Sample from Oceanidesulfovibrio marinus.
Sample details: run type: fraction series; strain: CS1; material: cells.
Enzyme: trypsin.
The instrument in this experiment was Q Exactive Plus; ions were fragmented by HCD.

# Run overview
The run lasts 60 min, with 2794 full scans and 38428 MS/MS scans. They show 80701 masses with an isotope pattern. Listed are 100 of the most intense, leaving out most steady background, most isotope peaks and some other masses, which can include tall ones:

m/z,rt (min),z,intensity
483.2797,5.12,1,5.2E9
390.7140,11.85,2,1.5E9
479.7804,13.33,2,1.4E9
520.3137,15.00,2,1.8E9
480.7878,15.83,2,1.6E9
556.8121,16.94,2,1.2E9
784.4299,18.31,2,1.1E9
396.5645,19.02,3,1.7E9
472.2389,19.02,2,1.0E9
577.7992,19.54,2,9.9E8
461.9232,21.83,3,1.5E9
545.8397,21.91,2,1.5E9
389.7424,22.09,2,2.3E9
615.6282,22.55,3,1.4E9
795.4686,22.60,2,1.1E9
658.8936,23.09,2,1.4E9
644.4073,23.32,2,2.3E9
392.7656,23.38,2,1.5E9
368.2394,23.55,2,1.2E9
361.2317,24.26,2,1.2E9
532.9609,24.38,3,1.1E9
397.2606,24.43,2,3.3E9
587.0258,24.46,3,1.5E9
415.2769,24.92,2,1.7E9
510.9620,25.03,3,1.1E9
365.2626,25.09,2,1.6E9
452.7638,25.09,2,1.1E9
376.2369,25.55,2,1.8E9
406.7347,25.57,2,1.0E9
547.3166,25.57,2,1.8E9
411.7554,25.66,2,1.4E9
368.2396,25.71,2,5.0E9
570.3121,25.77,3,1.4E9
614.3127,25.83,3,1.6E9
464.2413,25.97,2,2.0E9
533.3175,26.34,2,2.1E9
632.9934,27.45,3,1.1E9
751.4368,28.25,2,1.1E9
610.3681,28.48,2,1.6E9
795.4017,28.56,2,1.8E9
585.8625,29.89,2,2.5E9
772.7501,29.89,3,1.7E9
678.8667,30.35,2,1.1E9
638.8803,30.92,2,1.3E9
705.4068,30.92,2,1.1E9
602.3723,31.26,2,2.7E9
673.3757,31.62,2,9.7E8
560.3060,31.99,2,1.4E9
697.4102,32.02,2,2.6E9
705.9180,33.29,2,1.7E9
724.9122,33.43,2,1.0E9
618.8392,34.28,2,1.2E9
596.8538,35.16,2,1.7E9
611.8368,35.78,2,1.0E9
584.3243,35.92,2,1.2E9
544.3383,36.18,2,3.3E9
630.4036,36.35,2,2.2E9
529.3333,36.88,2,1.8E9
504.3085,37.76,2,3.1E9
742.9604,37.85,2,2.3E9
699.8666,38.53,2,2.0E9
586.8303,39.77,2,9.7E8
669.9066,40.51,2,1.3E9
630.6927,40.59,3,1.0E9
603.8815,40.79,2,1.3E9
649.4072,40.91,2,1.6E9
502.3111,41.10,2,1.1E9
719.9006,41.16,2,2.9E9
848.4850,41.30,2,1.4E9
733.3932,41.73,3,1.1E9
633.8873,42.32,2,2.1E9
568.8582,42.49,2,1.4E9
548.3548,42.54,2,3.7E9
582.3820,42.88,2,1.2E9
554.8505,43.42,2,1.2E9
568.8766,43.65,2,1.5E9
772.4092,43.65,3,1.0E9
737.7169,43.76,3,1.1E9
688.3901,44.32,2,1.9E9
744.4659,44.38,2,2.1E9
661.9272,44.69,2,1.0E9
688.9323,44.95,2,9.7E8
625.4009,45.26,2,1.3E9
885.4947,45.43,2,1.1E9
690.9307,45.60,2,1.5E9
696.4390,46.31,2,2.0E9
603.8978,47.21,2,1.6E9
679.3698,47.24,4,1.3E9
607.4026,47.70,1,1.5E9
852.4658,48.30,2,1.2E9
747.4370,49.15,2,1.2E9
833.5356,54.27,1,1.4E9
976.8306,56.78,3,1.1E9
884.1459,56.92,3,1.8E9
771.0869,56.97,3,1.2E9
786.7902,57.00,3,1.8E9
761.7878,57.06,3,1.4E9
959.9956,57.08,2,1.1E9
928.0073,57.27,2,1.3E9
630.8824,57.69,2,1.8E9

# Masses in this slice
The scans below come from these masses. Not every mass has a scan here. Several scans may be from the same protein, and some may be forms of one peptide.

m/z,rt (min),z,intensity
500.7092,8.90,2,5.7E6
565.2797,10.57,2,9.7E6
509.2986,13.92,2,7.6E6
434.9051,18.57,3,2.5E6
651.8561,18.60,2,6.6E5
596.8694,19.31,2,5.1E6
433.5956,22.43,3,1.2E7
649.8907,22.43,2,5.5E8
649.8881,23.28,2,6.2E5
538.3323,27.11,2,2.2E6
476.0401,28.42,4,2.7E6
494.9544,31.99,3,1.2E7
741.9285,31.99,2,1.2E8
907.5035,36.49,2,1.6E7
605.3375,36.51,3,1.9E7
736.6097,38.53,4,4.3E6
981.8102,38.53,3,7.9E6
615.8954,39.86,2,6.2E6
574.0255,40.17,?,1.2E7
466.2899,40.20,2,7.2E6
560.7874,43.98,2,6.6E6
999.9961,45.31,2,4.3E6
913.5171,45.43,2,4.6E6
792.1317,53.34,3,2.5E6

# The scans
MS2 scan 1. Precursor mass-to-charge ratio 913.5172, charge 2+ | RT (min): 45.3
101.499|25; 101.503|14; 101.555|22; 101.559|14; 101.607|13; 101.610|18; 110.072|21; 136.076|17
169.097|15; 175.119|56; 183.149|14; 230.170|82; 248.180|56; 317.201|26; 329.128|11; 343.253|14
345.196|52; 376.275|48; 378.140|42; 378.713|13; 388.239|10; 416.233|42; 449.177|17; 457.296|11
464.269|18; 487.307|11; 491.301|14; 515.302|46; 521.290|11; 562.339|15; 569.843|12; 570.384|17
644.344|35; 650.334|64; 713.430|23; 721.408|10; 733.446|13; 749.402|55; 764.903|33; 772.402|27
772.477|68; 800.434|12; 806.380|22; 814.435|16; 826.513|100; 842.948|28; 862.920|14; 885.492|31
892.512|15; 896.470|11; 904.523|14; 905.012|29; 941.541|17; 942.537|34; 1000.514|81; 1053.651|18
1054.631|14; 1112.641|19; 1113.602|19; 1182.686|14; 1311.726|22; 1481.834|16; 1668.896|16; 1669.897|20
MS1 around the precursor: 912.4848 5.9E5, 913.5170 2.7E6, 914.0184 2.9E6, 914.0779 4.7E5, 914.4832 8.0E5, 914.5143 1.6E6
ID: [+229.1629]-DAVEQIDIGGPTLLR (99%)
Annotation: 175.119 y1, 230.170 intact tag, 317.201 a1, 345.196 b1, 388.239 a2, 416.233 b2, 487.307 a3, 515.302 b3, 644.344 b4, 713.430 y7, 772.402 b5, 826.513 y8, 885.492 b6, 941.541 y9, 1000.514 b7, 1054.631 y10, 1113.602 b8, 1182.686 y11, 1311.726 y12, 1481.834 y14

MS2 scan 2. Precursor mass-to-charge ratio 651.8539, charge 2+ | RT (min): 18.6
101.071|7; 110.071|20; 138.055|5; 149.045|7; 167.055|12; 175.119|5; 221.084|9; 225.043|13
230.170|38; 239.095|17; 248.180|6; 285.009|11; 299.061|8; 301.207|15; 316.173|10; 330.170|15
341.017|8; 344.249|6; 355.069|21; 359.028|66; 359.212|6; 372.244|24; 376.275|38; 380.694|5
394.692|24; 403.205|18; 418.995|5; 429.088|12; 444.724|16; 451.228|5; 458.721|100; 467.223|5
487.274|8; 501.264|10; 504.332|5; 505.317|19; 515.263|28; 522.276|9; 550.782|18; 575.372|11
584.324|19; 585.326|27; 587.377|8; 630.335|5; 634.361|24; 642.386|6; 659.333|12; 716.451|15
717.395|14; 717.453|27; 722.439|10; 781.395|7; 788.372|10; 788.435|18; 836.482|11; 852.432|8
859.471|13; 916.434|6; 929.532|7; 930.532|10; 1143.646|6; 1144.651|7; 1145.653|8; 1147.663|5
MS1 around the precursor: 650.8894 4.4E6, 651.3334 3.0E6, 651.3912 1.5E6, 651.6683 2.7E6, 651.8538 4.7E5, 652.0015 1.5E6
ID: TDLHNFAQK[+229.1629] (90%)
Annotation: 101.071 imm(Q), 110.071 imm(H), 230.170 intact tag, 376.275 y1, 467.223 b4, 487.274 y6 2+, 504.332 y2, 575.372 y3, 722.439 y4, 836.482 y5

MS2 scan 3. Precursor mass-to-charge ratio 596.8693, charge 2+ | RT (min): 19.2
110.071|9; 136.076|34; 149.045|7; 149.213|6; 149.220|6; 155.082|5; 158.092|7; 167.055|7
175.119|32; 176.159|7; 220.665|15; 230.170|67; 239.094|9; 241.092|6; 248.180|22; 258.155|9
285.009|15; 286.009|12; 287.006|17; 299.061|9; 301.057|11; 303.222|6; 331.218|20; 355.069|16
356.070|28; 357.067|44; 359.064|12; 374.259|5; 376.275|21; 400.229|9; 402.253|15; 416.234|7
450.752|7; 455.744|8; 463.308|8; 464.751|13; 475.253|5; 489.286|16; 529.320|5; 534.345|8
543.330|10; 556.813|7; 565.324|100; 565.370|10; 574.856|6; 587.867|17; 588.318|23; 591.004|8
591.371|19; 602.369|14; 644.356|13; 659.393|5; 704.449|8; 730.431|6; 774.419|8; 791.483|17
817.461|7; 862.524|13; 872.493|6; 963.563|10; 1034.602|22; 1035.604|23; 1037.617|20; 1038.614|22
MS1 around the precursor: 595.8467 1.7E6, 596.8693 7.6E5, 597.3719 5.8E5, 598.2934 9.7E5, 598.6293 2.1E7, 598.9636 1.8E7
ID: [+229.1629]-TASLGASK[+229.1629] (99%)
Annotation: 230.170 intact tag, 303.222 a1, 331.218 b1, 374.259 a2, 376.275 y1, 402.253 b2, 463.308 y2, 489.286 b3, 534.345 y3, 587.867 precursor-H2O 2+, 591.371 y4, 602.369 b4, 659.393 b5, 704.449 y5, 730.431 b6, 791.483 y6, 817.461 b7, 862.524 y7

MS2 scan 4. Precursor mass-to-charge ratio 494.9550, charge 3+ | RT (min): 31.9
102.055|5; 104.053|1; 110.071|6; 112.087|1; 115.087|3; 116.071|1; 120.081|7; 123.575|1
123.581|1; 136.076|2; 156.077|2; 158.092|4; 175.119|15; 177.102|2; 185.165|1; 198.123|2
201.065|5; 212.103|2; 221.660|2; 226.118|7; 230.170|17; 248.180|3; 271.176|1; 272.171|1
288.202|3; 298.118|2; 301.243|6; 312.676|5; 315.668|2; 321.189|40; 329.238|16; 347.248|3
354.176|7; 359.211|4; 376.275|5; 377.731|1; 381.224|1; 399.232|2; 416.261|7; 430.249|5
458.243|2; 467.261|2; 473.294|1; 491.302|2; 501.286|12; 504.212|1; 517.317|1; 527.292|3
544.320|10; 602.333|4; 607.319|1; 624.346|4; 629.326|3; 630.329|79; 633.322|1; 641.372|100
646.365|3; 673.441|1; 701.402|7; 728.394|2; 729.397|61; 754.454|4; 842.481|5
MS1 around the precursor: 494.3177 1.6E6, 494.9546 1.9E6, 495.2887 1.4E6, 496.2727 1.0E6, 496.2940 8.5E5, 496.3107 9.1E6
ID: [+229.1629]-EAAEVIPQQLR (99%)
Annotation: 102.055 imm(E), 112.087 imm(R-NH3), 158.092 y1-NH3, 175.119 y1, 198.123 internal PQ-CO, 226.118 internal PQ, 230.170 intact tag, 271.176 y2-NH3, 288.202 y2, 312.676 y5-NH3 2+, 321.189 y5 2+, 354.176 internal PQQ, 359.211 b1, 377.731 y6 2+, 399.232 y3-NH3, 416.261 y3, 430.249 b2, 467.261 internal IPQQ, 473.294 a3, 501.286 b3, 527.292 y4-NH3, 544.320 y4, 602.333 a4, 624.346 y5-NH3, 630.329 b4, 641.372 y5, 701.402 a5, 729.397 b5, 754.454 y6, 842.481 b6

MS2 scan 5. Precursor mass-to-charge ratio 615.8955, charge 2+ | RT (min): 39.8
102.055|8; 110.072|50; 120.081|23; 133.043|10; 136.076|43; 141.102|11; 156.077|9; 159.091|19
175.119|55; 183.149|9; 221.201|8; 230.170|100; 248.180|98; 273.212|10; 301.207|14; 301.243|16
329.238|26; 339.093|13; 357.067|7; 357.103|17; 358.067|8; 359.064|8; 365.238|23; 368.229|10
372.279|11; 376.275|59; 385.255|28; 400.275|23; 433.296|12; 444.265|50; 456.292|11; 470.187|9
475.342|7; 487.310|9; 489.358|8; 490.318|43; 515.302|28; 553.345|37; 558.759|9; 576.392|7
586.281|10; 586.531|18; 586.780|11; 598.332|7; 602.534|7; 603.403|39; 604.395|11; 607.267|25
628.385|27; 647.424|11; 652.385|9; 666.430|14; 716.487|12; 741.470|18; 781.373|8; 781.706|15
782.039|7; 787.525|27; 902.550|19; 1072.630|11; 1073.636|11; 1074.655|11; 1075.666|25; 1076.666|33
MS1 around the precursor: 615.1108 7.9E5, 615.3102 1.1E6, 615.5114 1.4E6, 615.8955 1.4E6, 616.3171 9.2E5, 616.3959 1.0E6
ID: [+229.1629]-VDAILGGK[+229.1629] (99%)
Annotation: 230.170 intact tag, 301.243 a1, 329.238 b1, 376.275 y1, 433.296 y2, 444.265 b2, 487.310 a3, 490.318 y3, 515.302 b3, 603.403 y4, 628.385 b4, 716.487 y5, 741.470 b5, 787.525 y6, 902.550 y7

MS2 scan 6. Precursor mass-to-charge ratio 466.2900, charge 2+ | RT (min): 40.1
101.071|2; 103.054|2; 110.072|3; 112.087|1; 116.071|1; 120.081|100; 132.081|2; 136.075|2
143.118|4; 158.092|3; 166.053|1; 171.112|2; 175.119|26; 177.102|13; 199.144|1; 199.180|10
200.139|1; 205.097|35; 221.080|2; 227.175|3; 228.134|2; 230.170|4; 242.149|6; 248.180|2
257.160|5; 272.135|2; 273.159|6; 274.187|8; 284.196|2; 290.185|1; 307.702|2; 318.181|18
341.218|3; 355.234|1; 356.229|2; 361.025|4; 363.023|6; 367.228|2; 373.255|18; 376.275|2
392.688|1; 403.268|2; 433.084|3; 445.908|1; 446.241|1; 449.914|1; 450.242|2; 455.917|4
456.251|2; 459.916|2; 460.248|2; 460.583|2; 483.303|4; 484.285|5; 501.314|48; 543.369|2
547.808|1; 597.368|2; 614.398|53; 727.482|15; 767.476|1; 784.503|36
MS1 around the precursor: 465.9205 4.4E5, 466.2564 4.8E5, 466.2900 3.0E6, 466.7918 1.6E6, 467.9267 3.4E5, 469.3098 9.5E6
ID: FGLLQVVR (99%)
Annotation: 101.071 imm(Q), 112.087 imm(R-NH3), 120.081 imm(F), 143.118 internal GL-CO, 158.092 y1-NH3, 171.112 internal GL, 175.119 y1, 177.102 a2, 199.144 internal VV, 199.180 internal LL-CO, 200.139 internal QV-CO, 205.097 b2, 227.175 internal LL, 228.134 internal QV, 242.149 internal LQ, 257.160 y2-NH3, 274.187 y2, 284.196 internal GLL, 290.185 a3, 307.702 y5 2+, 318.181 b3, 341.218 internal LQV, 355.234 internal LLQ, 356.229 y3-NH3, 373.255 y3, 483.303 y4-H2O, 484.285 y4-NH3, 501.314 y4, 597.368 y5-NH3, 614.398 y5, 727.482 y6, 767.476 y7-NH3, 784.503 y7

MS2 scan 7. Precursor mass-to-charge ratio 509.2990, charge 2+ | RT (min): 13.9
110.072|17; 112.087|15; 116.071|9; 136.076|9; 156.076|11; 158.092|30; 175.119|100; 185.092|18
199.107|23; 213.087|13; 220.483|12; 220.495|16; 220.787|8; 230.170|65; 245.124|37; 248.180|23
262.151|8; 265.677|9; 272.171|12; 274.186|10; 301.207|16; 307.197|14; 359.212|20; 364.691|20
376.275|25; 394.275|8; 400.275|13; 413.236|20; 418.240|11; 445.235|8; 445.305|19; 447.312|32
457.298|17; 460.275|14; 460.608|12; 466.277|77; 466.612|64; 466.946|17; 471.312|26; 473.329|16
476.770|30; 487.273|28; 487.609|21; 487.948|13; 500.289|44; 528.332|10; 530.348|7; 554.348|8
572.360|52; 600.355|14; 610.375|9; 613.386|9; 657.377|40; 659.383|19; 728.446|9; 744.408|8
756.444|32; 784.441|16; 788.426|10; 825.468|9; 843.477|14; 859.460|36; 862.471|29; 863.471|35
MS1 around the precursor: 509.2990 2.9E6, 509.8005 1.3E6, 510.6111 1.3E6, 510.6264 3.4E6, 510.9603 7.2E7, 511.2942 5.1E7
ID: [+229.1629]-EQIGVSR (99%)
Annotation: 112.087 imm(R-NH3), 158.092 y1-NH3, 175.119 y1, 230.170 intact tag, 245.124 y2-NH3, 262.151 y2, 359.212 b1, 418.240 y4, 487.273 b2, 500.289 precursor-H2O 2+, 572.360 a3, 600.355 b3, 657.377 b4, 659.383 y6, 728.446 a5, 756.444 b5, 825.468 b6-H2O, 843.477 b6

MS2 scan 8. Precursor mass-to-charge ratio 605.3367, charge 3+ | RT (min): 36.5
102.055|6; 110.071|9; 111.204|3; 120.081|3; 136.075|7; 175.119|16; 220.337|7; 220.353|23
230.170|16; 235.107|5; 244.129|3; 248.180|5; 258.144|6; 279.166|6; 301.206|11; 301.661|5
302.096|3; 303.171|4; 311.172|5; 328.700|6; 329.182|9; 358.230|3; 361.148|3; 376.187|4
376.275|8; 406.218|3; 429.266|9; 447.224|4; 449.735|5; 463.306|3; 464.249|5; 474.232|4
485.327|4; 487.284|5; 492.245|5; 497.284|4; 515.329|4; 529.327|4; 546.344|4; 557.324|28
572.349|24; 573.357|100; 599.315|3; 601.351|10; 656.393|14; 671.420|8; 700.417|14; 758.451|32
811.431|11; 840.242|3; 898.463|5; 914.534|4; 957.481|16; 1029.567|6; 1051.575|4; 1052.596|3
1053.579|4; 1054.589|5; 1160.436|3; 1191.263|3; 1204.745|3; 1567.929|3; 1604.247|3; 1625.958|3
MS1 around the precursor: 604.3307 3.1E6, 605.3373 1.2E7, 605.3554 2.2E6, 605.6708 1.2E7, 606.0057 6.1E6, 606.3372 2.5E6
ID: [+229.1629]-GAAQVEDGVSVGLNIR (99%)
Annotation: 102.055 imm(E), 175.119 y1, 230.170 intact tag, 244.129 internal GVS, 302.096 internal EDG, 358.230 b2, 429.266 b3, 515.329 y4, 529.327 a4, 557.324 b4, 572.349 y5, 656.393 b5, 671.420 y6, 758.451 y7, 914.534 y9, 957.481 b8, 1029.567 y10

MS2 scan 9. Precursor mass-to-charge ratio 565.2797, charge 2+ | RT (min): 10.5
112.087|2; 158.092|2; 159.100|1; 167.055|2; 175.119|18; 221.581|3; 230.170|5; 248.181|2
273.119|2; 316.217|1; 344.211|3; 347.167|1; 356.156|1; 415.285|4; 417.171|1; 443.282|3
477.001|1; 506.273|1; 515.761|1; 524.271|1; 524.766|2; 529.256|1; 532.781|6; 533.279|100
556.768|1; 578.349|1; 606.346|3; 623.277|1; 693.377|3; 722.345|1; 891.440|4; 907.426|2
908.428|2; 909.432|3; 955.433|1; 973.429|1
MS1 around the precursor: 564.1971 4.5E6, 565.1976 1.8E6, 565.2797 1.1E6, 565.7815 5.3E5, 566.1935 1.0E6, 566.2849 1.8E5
ID: [+229.1629]-NVYSM[+15.9949]DR (99%)
Annotation: 112.087 imm(R-NH3), 158.092 y1-NH3, 175.119 y1, 230.170 intact tag, 273.119 y2-NH3, 316.217 a1, 344.211 b1, 415.285 a2, 443.282 b2, 533.279 precursor-CH4SO 2+, 556.768 precursor-NH3 2+, 578.349 a3, 606.346 b3, 623.277 y5-CH4SO, 693.377 b4, 722.345 y6-CH4SO, 891.440 b6-CH4SO, 955.433 b6

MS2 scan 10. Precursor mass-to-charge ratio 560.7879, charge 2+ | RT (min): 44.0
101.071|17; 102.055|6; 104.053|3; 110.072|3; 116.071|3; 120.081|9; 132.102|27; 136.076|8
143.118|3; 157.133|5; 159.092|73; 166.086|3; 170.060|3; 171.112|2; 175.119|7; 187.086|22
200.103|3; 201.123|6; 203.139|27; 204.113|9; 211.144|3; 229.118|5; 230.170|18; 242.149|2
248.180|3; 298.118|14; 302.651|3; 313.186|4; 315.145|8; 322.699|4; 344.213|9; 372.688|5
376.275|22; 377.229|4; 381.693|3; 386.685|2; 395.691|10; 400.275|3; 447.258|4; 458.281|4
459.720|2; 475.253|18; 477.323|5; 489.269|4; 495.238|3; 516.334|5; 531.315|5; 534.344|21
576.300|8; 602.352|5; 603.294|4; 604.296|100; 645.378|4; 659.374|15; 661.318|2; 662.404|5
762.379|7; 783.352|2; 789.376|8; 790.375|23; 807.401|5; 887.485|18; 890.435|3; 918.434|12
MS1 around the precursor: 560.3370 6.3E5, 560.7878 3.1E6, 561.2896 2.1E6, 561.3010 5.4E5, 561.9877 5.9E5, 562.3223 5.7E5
ID: [+229.1629]-NMEWQAL (99%)
Annotation: 101.071 imm(Q), 102.055 imm(E), 104.053 imm(M), 132.102 y1, 159.092 imm(W), 200.103 internal QA, 203.139 y2, 230.170 intact tag, 313.186 y3-H2O, 315.145 internal WQ, 344.213 b1, 447.258 a2, 475.253 b2, 576.300 a3, 604.296 b3, 762.379 a4, 790.375 b4, 890.435 a5, 918.434 b5

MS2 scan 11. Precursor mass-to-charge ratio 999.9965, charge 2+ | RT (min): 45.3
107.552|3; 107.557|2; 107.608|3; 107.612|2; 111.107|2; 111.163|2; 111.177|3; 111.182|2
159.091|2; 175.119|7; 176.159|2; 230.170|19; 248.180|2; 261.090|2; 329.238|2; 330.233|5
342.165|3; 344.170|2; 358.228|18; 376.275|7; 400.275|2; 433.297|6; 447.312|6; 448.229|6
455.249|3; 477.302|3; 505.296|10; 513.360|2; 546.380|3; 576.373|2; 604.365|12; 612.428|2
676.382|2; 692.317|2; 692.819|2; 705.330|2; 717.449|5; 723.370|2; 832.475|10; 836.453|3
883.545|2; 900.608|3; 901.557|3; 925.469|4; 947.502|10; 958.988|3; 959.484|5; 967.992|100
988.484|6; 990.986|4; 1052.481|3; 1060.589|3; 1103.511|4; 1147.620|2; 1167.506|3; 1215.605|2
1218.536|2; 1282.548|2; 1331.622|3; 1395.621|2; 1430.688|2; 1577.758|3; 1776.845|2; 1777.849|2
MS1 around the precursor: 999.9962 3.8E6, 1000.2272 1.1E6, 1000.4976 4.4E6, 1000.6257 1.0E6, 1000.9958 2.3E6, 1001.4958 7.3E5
ID: [+229.1629]-QFVIDDLSM[+15.9949]QESWR (99%)
Annotation: 159.091 imm(W), 175.119 y1, 230.170 intact tag, 330.233 a1, 344.170 y2-NH3, 358.228 b1, 448.229 y3, 477.302 a2, 505.296 b2, 576.373 a3, 604.365 b3, 705.330 y5, 717.449 b4, 832.475 b5, 947.502 b6, 967.992 precursor-CH4SO 2+, 988.484 y8-CH4SO, 990.986 precursor-H2O 2+, 1052.481 y8, 1060.589 b7, 1103.511 y9-CH4SO, 1147.620 b8, 1167.506 y9, 1218.536 y10-CH4SO, 1331.622 y11-CH4SO, 1395.621 y11, 1430.688 y12-CH4SO, 1577.758 y13-CH4SO

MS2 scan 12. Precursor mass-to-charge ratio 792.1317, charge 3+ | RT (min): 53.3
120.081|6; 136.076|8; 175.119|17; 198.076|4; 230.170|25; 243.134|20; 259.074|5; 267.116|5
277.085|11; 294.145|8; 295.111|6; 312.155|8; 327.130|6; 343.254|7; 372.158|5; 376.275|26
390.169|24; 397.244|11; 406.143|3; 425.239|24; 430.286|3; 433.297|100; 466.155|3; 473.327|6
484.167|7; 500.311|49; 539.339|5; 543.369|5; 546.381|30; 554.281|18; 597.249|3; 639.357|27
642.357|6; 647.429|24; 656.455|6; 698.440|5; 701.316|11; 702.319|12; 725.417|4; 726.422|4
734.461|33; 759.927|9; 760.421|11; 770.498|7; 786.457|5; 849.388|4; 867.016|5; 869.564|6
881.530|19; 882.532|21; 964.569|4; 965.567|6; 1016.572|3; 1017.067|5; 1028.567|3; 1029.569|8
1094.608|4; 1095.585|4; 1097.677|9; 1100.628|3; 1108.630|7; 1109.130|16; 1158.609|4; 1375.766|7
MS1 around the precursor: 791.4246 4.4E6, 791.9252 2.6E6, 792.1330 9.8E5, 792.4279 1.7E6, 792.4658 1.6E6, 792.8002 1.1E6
ID: [+229.1629]-LSLLNVIDYDK[+229.1629]PQIER (99%)
Annotation: 136.076 imm(Y), 175.119 y1, 230.170 intact tag, 343.254 b1, 430.286 b2, 500.311 y6 2+, 543.369 b3, 639.357 y8 2+, 642.357 y5, 656.455 b4, 770.498 b5, 786.457 precursor-NH3 3+, 867.016 b11 2+, 869.564 b6, 1016.572 y15 2+, 1017.067 y15 2+ M+1, 1097.677 b8, 1100.628 b15 2+, 1375.766 b10

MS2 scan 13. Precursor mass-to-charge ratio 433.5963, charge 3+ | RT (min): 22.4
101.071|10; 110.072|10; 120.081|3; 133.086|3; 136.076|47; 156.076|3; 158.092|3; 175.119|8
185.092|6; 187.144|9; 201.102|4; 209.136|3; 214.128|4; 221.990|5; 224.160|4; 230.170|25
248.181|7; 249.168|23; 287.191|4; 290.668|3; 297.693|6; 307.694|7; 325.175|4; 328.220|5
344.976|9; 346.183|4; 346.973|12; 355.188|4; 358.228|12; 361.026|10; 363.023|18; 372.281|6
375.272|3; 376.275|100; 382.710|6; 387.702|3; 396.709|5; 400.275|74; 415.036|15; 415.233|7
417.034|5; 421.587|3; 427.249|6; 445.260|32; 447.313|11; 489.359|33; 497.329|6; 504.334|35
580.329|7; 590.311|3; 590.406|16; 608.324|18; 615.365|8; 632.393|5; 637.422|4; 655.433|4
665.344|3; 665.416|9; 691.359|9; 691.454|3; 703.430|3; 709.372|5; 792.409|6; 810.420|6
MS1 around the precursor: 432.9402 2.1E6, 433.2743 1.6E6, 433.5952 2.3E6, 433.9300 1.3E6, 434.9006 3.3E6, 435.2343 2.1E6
ID: [+229.1629]-QSYTTIK[+229.1629] (99%)
Annotation: 101.071 imm(Q), 136.076 imm(Y), 230.170 intact tag, 287.191 y3-NH3 2+, 358.228 b1, 376.275 y1, 427.249 b2-H2O, 445.260 b2, 489.359 y2, 580.329 a3, 590.311 b3-H2O, 590.406 y3, 608.324 b3, 691.359 b4-H2O, 691.454 y4, 709.372 b4, 792.409 b5-H2O, 810.420 b5

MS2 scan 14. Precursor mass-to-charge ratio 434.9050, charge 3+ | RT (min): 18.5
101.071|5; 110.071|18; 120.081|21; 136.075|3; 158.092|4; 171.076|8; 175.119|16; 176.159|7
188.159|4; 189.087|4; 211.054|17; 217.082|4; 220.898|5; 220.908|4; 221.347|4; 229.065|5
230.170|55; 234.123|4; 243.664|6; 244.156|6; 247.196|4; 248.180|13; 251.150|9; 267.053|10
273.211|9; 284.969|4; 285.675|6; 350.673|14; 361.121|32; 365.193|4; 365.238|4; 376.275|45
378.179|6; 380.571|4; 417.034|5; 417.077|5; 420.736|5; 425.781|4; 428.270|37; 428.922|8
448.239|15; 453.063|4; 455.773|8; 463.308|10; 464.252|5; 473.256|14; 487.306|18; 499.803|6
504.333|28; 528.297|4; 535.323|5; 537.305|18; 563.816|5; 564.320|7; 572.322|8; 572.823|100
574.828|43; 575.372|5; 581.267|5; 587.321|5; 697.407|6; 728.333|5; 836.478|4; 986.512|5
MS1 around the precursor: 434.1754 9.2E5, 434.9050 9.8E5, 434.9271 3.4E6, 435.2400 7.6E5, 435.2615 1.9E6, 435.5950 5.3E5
The same neutral mass as scan 2, in a different charge state and at about the same time. Shared peaks include scan 2's y1, y2, y3 and y5.
ID: TDLHNFAQK[+229.1629] (99%)
Annotation: 101.071 imm(Q), 110.071 imm(H), 120.081 imm(F), 189.087 a2, 217.082 b2, 230.170 intact tag, 244.156 y2-NH3 2+, 365.193 internal LHN, 376.275 y1, 487.306 y2-NH3, 504.333 y2, 575.372 y3, 581.267 b5, 728.333 b6, 836.478 y5

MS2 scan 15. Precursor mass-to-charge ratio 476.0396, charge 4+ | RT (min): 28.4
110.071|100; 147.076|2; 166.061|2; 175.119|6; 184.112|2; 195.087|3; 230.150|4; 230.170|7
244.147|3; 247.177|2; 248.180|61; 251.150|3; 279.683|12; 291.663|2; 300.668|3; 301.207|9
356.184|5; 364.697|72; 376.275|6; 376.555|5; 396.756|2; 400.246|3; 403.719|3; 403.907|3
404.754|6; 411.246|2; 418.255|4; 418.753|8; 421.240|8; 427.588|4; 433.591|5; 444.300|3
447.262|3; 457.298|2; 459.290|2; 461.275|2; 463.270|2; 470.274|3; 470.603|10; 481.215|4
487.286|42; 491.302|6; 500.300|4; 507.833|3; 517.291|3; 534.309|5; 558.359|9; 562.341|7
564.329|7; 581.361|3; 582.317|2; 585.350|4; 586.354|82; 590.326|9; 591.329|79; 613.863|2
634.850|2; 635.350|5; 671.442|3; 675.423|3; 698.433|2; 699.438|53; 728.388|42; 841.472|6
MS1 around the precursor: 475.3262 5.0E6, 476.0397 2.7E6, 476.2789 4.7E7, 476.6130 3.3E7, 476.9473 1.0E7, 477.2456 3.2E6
ID: [+229.1629]-TLHPAIHAGVLADK[+229.1629] (99%)
Annotation: 110.071 imm(H), 230.170 intact tag, 376.275 y1, 376.555 b9 3+, 444.300 b2, 491.302 y2, 500.300 b7 2+, 562.341 y3, 564.329 b9 2+, 581.361 b3, 613.863 b10 2+, 675.423 y4

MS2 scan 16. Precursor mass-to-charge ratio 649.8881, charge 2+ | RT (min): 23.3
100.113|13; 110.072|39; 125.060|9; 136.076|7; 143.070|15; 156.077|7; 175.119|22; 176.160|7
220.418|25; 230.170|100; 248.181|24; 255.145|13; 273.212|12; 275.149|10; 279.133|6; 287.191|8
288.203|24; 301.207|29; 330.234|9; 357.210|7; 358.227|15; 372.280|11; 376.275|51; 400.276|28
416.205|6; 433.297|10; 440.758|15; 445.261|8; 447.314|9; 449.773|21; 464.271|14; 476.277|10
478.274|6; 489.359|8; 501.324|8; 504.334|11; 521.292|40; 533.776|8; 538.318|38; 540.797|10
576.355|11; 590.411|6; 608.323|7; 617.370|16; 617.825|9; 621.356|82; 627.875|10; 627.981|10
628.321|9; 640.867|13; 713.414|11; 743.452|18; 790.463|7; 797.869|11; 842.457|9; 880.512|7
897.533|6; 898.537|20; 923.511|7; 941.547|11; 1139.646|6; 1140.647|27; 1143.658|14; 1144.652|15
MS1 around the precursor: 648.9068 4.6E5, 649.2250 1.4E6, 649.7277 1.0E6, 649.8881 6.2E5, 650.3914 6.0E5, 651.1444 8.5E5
Same neutral mass as scan 13, at another charge. The peaks in common include that scan's b1, b2, b3, y1, y2 and y3.
ID: [+229.1629]-QSYTTIK[+229.1629] (90%)
Annotation: 136.076 imm(Y), 230.170 intact tag, 330.234 a1, 358.227 b1, 376.275 y1, 445.261 b2, 489.359 y2, 590.411 y3, 608.323 b3, 923.511 b6, 941.547 y6

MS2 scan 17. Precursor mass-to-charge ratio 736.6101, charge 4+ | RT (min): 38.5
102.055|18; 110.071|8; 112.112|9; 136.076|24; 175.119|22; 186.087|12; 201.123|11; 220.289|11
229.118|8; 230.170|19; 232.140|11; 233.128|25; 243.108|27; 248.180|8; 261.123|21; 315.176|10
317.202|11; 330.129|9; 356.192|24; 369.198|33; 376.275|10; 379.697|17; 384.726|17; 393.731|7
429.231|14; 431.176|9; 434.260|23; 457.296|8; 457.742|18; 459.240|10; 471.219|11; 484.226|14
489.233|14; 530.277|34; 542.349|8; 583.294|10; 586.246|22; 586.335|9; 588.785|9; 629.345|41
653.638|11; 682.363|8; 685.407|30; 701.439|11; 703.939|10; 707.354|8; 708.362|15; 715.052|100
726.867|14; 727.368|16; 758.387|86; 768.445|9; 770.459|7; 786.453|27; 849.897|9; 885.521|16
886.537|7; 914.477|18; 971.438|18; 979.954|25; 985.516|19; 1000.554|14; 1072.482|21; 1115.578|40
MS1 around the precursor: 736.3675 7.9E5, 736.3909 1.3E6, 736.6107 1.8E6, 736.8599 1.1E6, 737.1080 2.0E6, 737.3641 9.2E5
ID: [+229.1629]-GGDAVEVGAPYLDNANVTC[+57.0215]EVVDHGR (99%)
Annotation: 102.055 imm(E), 110.071 imm(H), 136.076 imm(Y), 175.119 y1, 230.170 intact tag, 232.140 y2, 369.198 y3, 459.240 b3, 484.226 y4, 489.233 internal PYLD, 530.277 b4, 583.294 y5, 629.345 b5, 653.638 y17 3+, 682.363 y6, 758.387 b6, 849.897 y15 2+, 914.477 b8, 971.438 y8, 979.954 y17 2+, 985.516 b9, 1072.482 y9

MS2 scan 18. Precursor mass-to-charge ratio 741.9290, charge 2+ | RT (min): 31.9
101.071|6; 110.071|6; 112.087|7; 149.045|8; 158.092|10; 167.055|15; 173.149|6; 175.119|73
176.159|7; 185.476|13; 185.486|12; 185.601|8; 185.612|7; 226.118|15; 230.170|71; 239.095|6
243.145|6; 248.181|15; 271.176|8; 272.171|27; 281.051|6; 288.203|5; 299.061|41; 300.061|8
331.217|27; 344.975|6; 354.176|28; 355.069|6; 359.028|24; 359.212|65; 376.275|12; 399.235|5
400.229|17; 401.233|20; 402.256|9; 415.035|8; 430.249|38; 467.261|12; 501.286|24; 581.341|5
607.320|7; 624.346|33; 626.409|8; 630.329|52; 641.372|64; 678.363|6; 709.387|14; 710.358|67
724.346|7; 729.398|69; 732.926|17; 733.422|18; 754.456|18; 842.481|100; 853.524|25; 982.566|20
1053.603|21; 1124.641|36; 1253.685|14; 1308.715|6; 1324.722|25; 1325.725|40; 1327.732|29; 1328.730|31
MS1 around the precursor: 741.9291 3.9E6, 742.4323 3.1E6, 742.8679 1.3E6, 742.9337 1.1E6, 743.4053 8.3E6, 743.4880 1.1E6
The same neutral mass as scan 4, in a different charge state and at about the same time. The peaks in common include scan 4's b3, b4, b5, b6, y1, y2, y5 and y6.
ID: [+229.1629]-EAAEVIPQQLR (99%)
Annotation: 101.071 imm(Q), 112.087 imm(R-NH3), 158.092 y1-NH3, 175.119 y1, 226.118 internal PQ, 230.170 intact tag, 271.176 y2-NH3, 288.203 y2, 331.217 a1, 354.176 internal PQQ, 359.212 b1, 399.235 y3-NH3, 402.256 a2, 430.249 b2, 467.261 internal IPQQ, 501.286 b3, 624.346 y5-NH3, 630.329 b4, 641.372 y5, 729.398 b5, 732.926 precursor-H2O 2+, 733.422 precursor-H2O 2+ M+1, 754.456 y6, 842.481 b6, 853.524 y7, 982.566 y8, 1053.603 y9, 1124.641 y10

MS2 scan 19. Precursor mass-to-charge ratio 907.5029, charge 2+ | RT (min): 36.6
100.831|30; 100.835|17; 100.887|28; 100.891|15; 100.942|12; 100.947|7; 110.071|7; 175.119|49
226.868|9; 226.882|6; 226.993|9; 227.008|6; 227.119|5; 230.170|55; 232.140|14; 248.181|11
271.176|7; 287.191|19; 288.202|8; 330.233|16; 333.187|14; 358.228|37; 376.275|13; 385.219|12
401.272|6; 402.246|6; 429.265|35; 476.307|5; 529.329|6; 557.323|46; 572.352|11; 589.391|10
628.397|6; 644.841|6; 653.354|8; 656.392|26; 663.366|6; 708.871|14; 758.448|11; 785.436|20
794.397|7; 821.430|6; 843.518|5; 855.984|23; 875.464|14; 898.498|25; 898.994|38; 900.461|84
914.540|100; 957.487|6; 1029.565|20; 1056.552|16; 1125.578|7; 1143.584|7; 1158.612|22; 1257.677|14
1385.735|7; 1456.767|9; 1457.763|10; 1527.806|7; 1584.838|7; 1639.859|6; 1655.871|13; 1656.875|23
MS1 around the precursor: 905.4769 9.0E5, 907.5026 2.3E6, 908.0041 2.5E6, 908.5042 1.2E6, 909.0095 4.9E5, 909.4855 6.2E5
The same neutral mass as scan 8, at another charge and at about the same time. The peaks in common include scan 8's b4, b5, b8, y1, y5, y7, y9 and y10.
ID: [+229.1629]-GAAQVEDGVSVGLNIR (99%)
Annotation: 175.119 y1, 230.170 intact tag, 271.176 y2-NH3, 287.191 b1, 288.202 y2, 330.233 a2, 358.228 b2, 385.219 y3-NH3, 401.272 a3, 402.246 y3, 429.265 b3, 529.329 a4, 557.323 b4, 572.352 y5, 628.397 a5, 656.392 b5, 758.448 y7, 785.436 b6, 898.498 precursor-H2O 2+, 898.994 precursor-NH3 2+, 900.461 b7, 914.540 y9, 957.487 b8, 1029.565 y10, 1056.552 b9, 1125.578 b10-H2O, 1143.584 b10, 1158.612 y11, 1257.677 y12, 1385.735 y13, 1456.767 y14, 1457.763 y14 M+1, 1527.806 y15

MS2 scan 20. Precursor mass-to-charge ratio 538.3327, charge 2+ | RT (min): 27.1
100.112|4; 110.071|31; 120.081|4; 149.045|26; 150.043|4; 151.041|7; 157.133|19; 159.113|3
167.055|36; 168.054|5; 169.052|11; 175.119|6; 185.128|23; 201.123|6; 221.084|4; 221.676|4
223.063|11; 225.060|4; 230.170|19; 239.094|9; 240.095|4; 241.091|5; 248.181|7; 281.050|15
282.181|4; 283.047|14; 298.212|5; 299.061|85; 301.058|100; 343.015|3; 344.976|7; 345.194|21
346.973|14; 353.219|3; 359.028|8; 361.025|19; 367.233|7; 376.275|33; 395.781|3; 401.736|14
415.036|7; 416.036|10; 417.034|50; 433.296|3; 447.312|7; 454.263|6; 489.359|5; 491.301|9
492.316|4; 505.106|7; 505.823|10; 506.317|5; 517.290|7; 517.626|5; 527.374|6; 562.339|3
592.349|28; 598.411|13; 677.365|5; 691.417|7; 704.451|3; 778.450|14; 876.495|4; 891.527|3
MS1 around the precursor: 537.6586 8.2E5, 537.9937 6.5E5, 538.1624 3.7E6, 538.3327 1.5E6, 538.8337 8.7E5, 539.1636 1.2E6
ID: AILSVTDK[+229.1629] (99%)
Annotation: 157.133 a2, 185.128 b2, 230.170 intact tag, 298.212 b3, 367.233 b4-H2O, 376.275 y1, 491.301 y2, 592.349 y3, 691.417 y4, 778.450 y5, 891.527 y6

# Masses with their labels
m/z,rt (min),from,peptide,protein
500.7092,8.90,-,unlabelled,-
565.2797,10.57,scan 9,[+229.1629]-NVYSM[+15.9949]DR,argG
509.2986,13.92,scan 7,[+229.1629]-EQIGVSR,Ribonuclease G (A0A6P1ZGU9)
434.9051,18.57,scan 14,TDLHNFAQK[+229.1629],argG
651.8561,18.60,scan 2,TDLHNFAQK[+229.1629],argG
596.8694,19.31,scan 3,[+229.1629]-TASLGASK[+229.1629],Ribonuclease G (A0A6P1ZGU9)
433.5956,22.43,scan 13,[+229.1629]-QSYTTIK[+229.1629],rplU
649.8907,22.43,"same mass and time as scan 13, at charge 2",[+229.1629]-QSYTTIK[+229.1629],rplU
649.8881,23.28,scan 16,[+229.1629]-QSYTTIK[+229.1629],rplU
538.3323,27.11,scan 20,AILSVTDK[+229.1629],IMP cyclohydrolase (A0A6P1Z9S0)
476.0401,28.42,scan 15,[+229.1629]-TLHPAIHAGVLADK[+229.1629],IMP cyclohydrolase (A0A6P1Z9S0)
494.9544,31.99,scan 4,[+229.1629]-EAAEVIPQQLR,Ribonuclease G (A0A6P1ZGU9)
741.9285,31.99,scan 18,[+229.1629]-EAAEVIPQQLR,Ribonuclease G (A0A6P1ZGU9)
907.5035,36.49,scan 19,[+229.1629]-GAAQVEDGVSVGLNIR,Cytokinin riboside 5'-monophosphate phosphoribohydrolase (A0A6P1ZHA0)
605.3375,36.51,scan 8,[+229.1629]-GAAQVEDGVSVGLNIR,Cytokinin riboside 5'-monophosphate phosphoribohydrolase (A0A6P1ZHA0)
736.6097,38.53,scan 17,[+229.1629]-GGDAVEVGAPYLDNANVTC[+57.0215]EVVDHGR,rplU
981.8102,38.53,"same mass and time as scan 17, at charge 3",[+229.1629]-GGDAVEVGAPYLDNANVTC[+57.0215]EVVDHGR,rplU
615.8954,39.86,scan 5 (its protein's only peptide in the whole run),[+229.1629]-VDAILGGK[+229.1629],Peptidase domain-containing ABC transporter (A0ABX6NBN7) (rests on one peptide)
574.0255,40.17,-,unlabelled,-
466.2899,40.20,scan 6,FGLLQVVR,Ribonuclease G (A0A6P1ZGU9)
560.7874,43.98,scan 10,[+229.1629]-NMEWQAL,Ribonuclease G (A0A6P1ZGU9)
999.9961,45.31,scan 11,[+229.1629]-QFVIDDLSM[+15.9949]QESWR,Cytokinin riboside 5'-monophosphate phosphoribohydrolase (A0A6P1ZHA0)
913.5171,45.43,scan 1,[+229.1629]-DAVEQIDIGGPTLLR,IMP cyclohydrolase (A0A6P1Z9S0)
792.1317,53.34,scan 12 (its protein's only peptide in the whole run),[+229.1629]-LSLLNVIDYDK[+229.1629]PQIER,Uncharacterized protein (A0ABX6NEB4) (rests on one peptide)

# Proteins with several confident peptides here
- Scans 1, 15 and 20: 3 peptides of IMP cyclohydrolase (DQK91_21575, A0A6P1Z9S0). These scans cover residues 9-16, 69-82 and 121-135 of its 198 residues.
- Scans 2, 9 and 14: 2 peptides of Argininosuccinate synthase (argG, A0A6P1ZFM9). These scans cover residues 155-163 and 174-180 of its 400 residues.
- Scans 3, 4, 6, 7, 10 and 18: 5 peptides of Ribonuclease G (DQK91_10125, A0A6P1ZGU9). These scans cover residues 144-150, 180-187, 335-345, 392-399 and 425-431 of its 487 residues.
- Scans 8, 11 and 19: 2 peptides of Cytokinin riboside 5'-monophosphate phosphoribohydrolase (DQK91_08180, A0A6P1ZHA0). These scans cover residues 7-20 and 89-104 of its 220 residues.
- Scans 13, 16 and 17: 2 peptides of Large ribosomal subunit protein bL21 (rplU, A0A6P1ZKK3). These scans cover residues 42-67 and 90-96 of its 101 residues.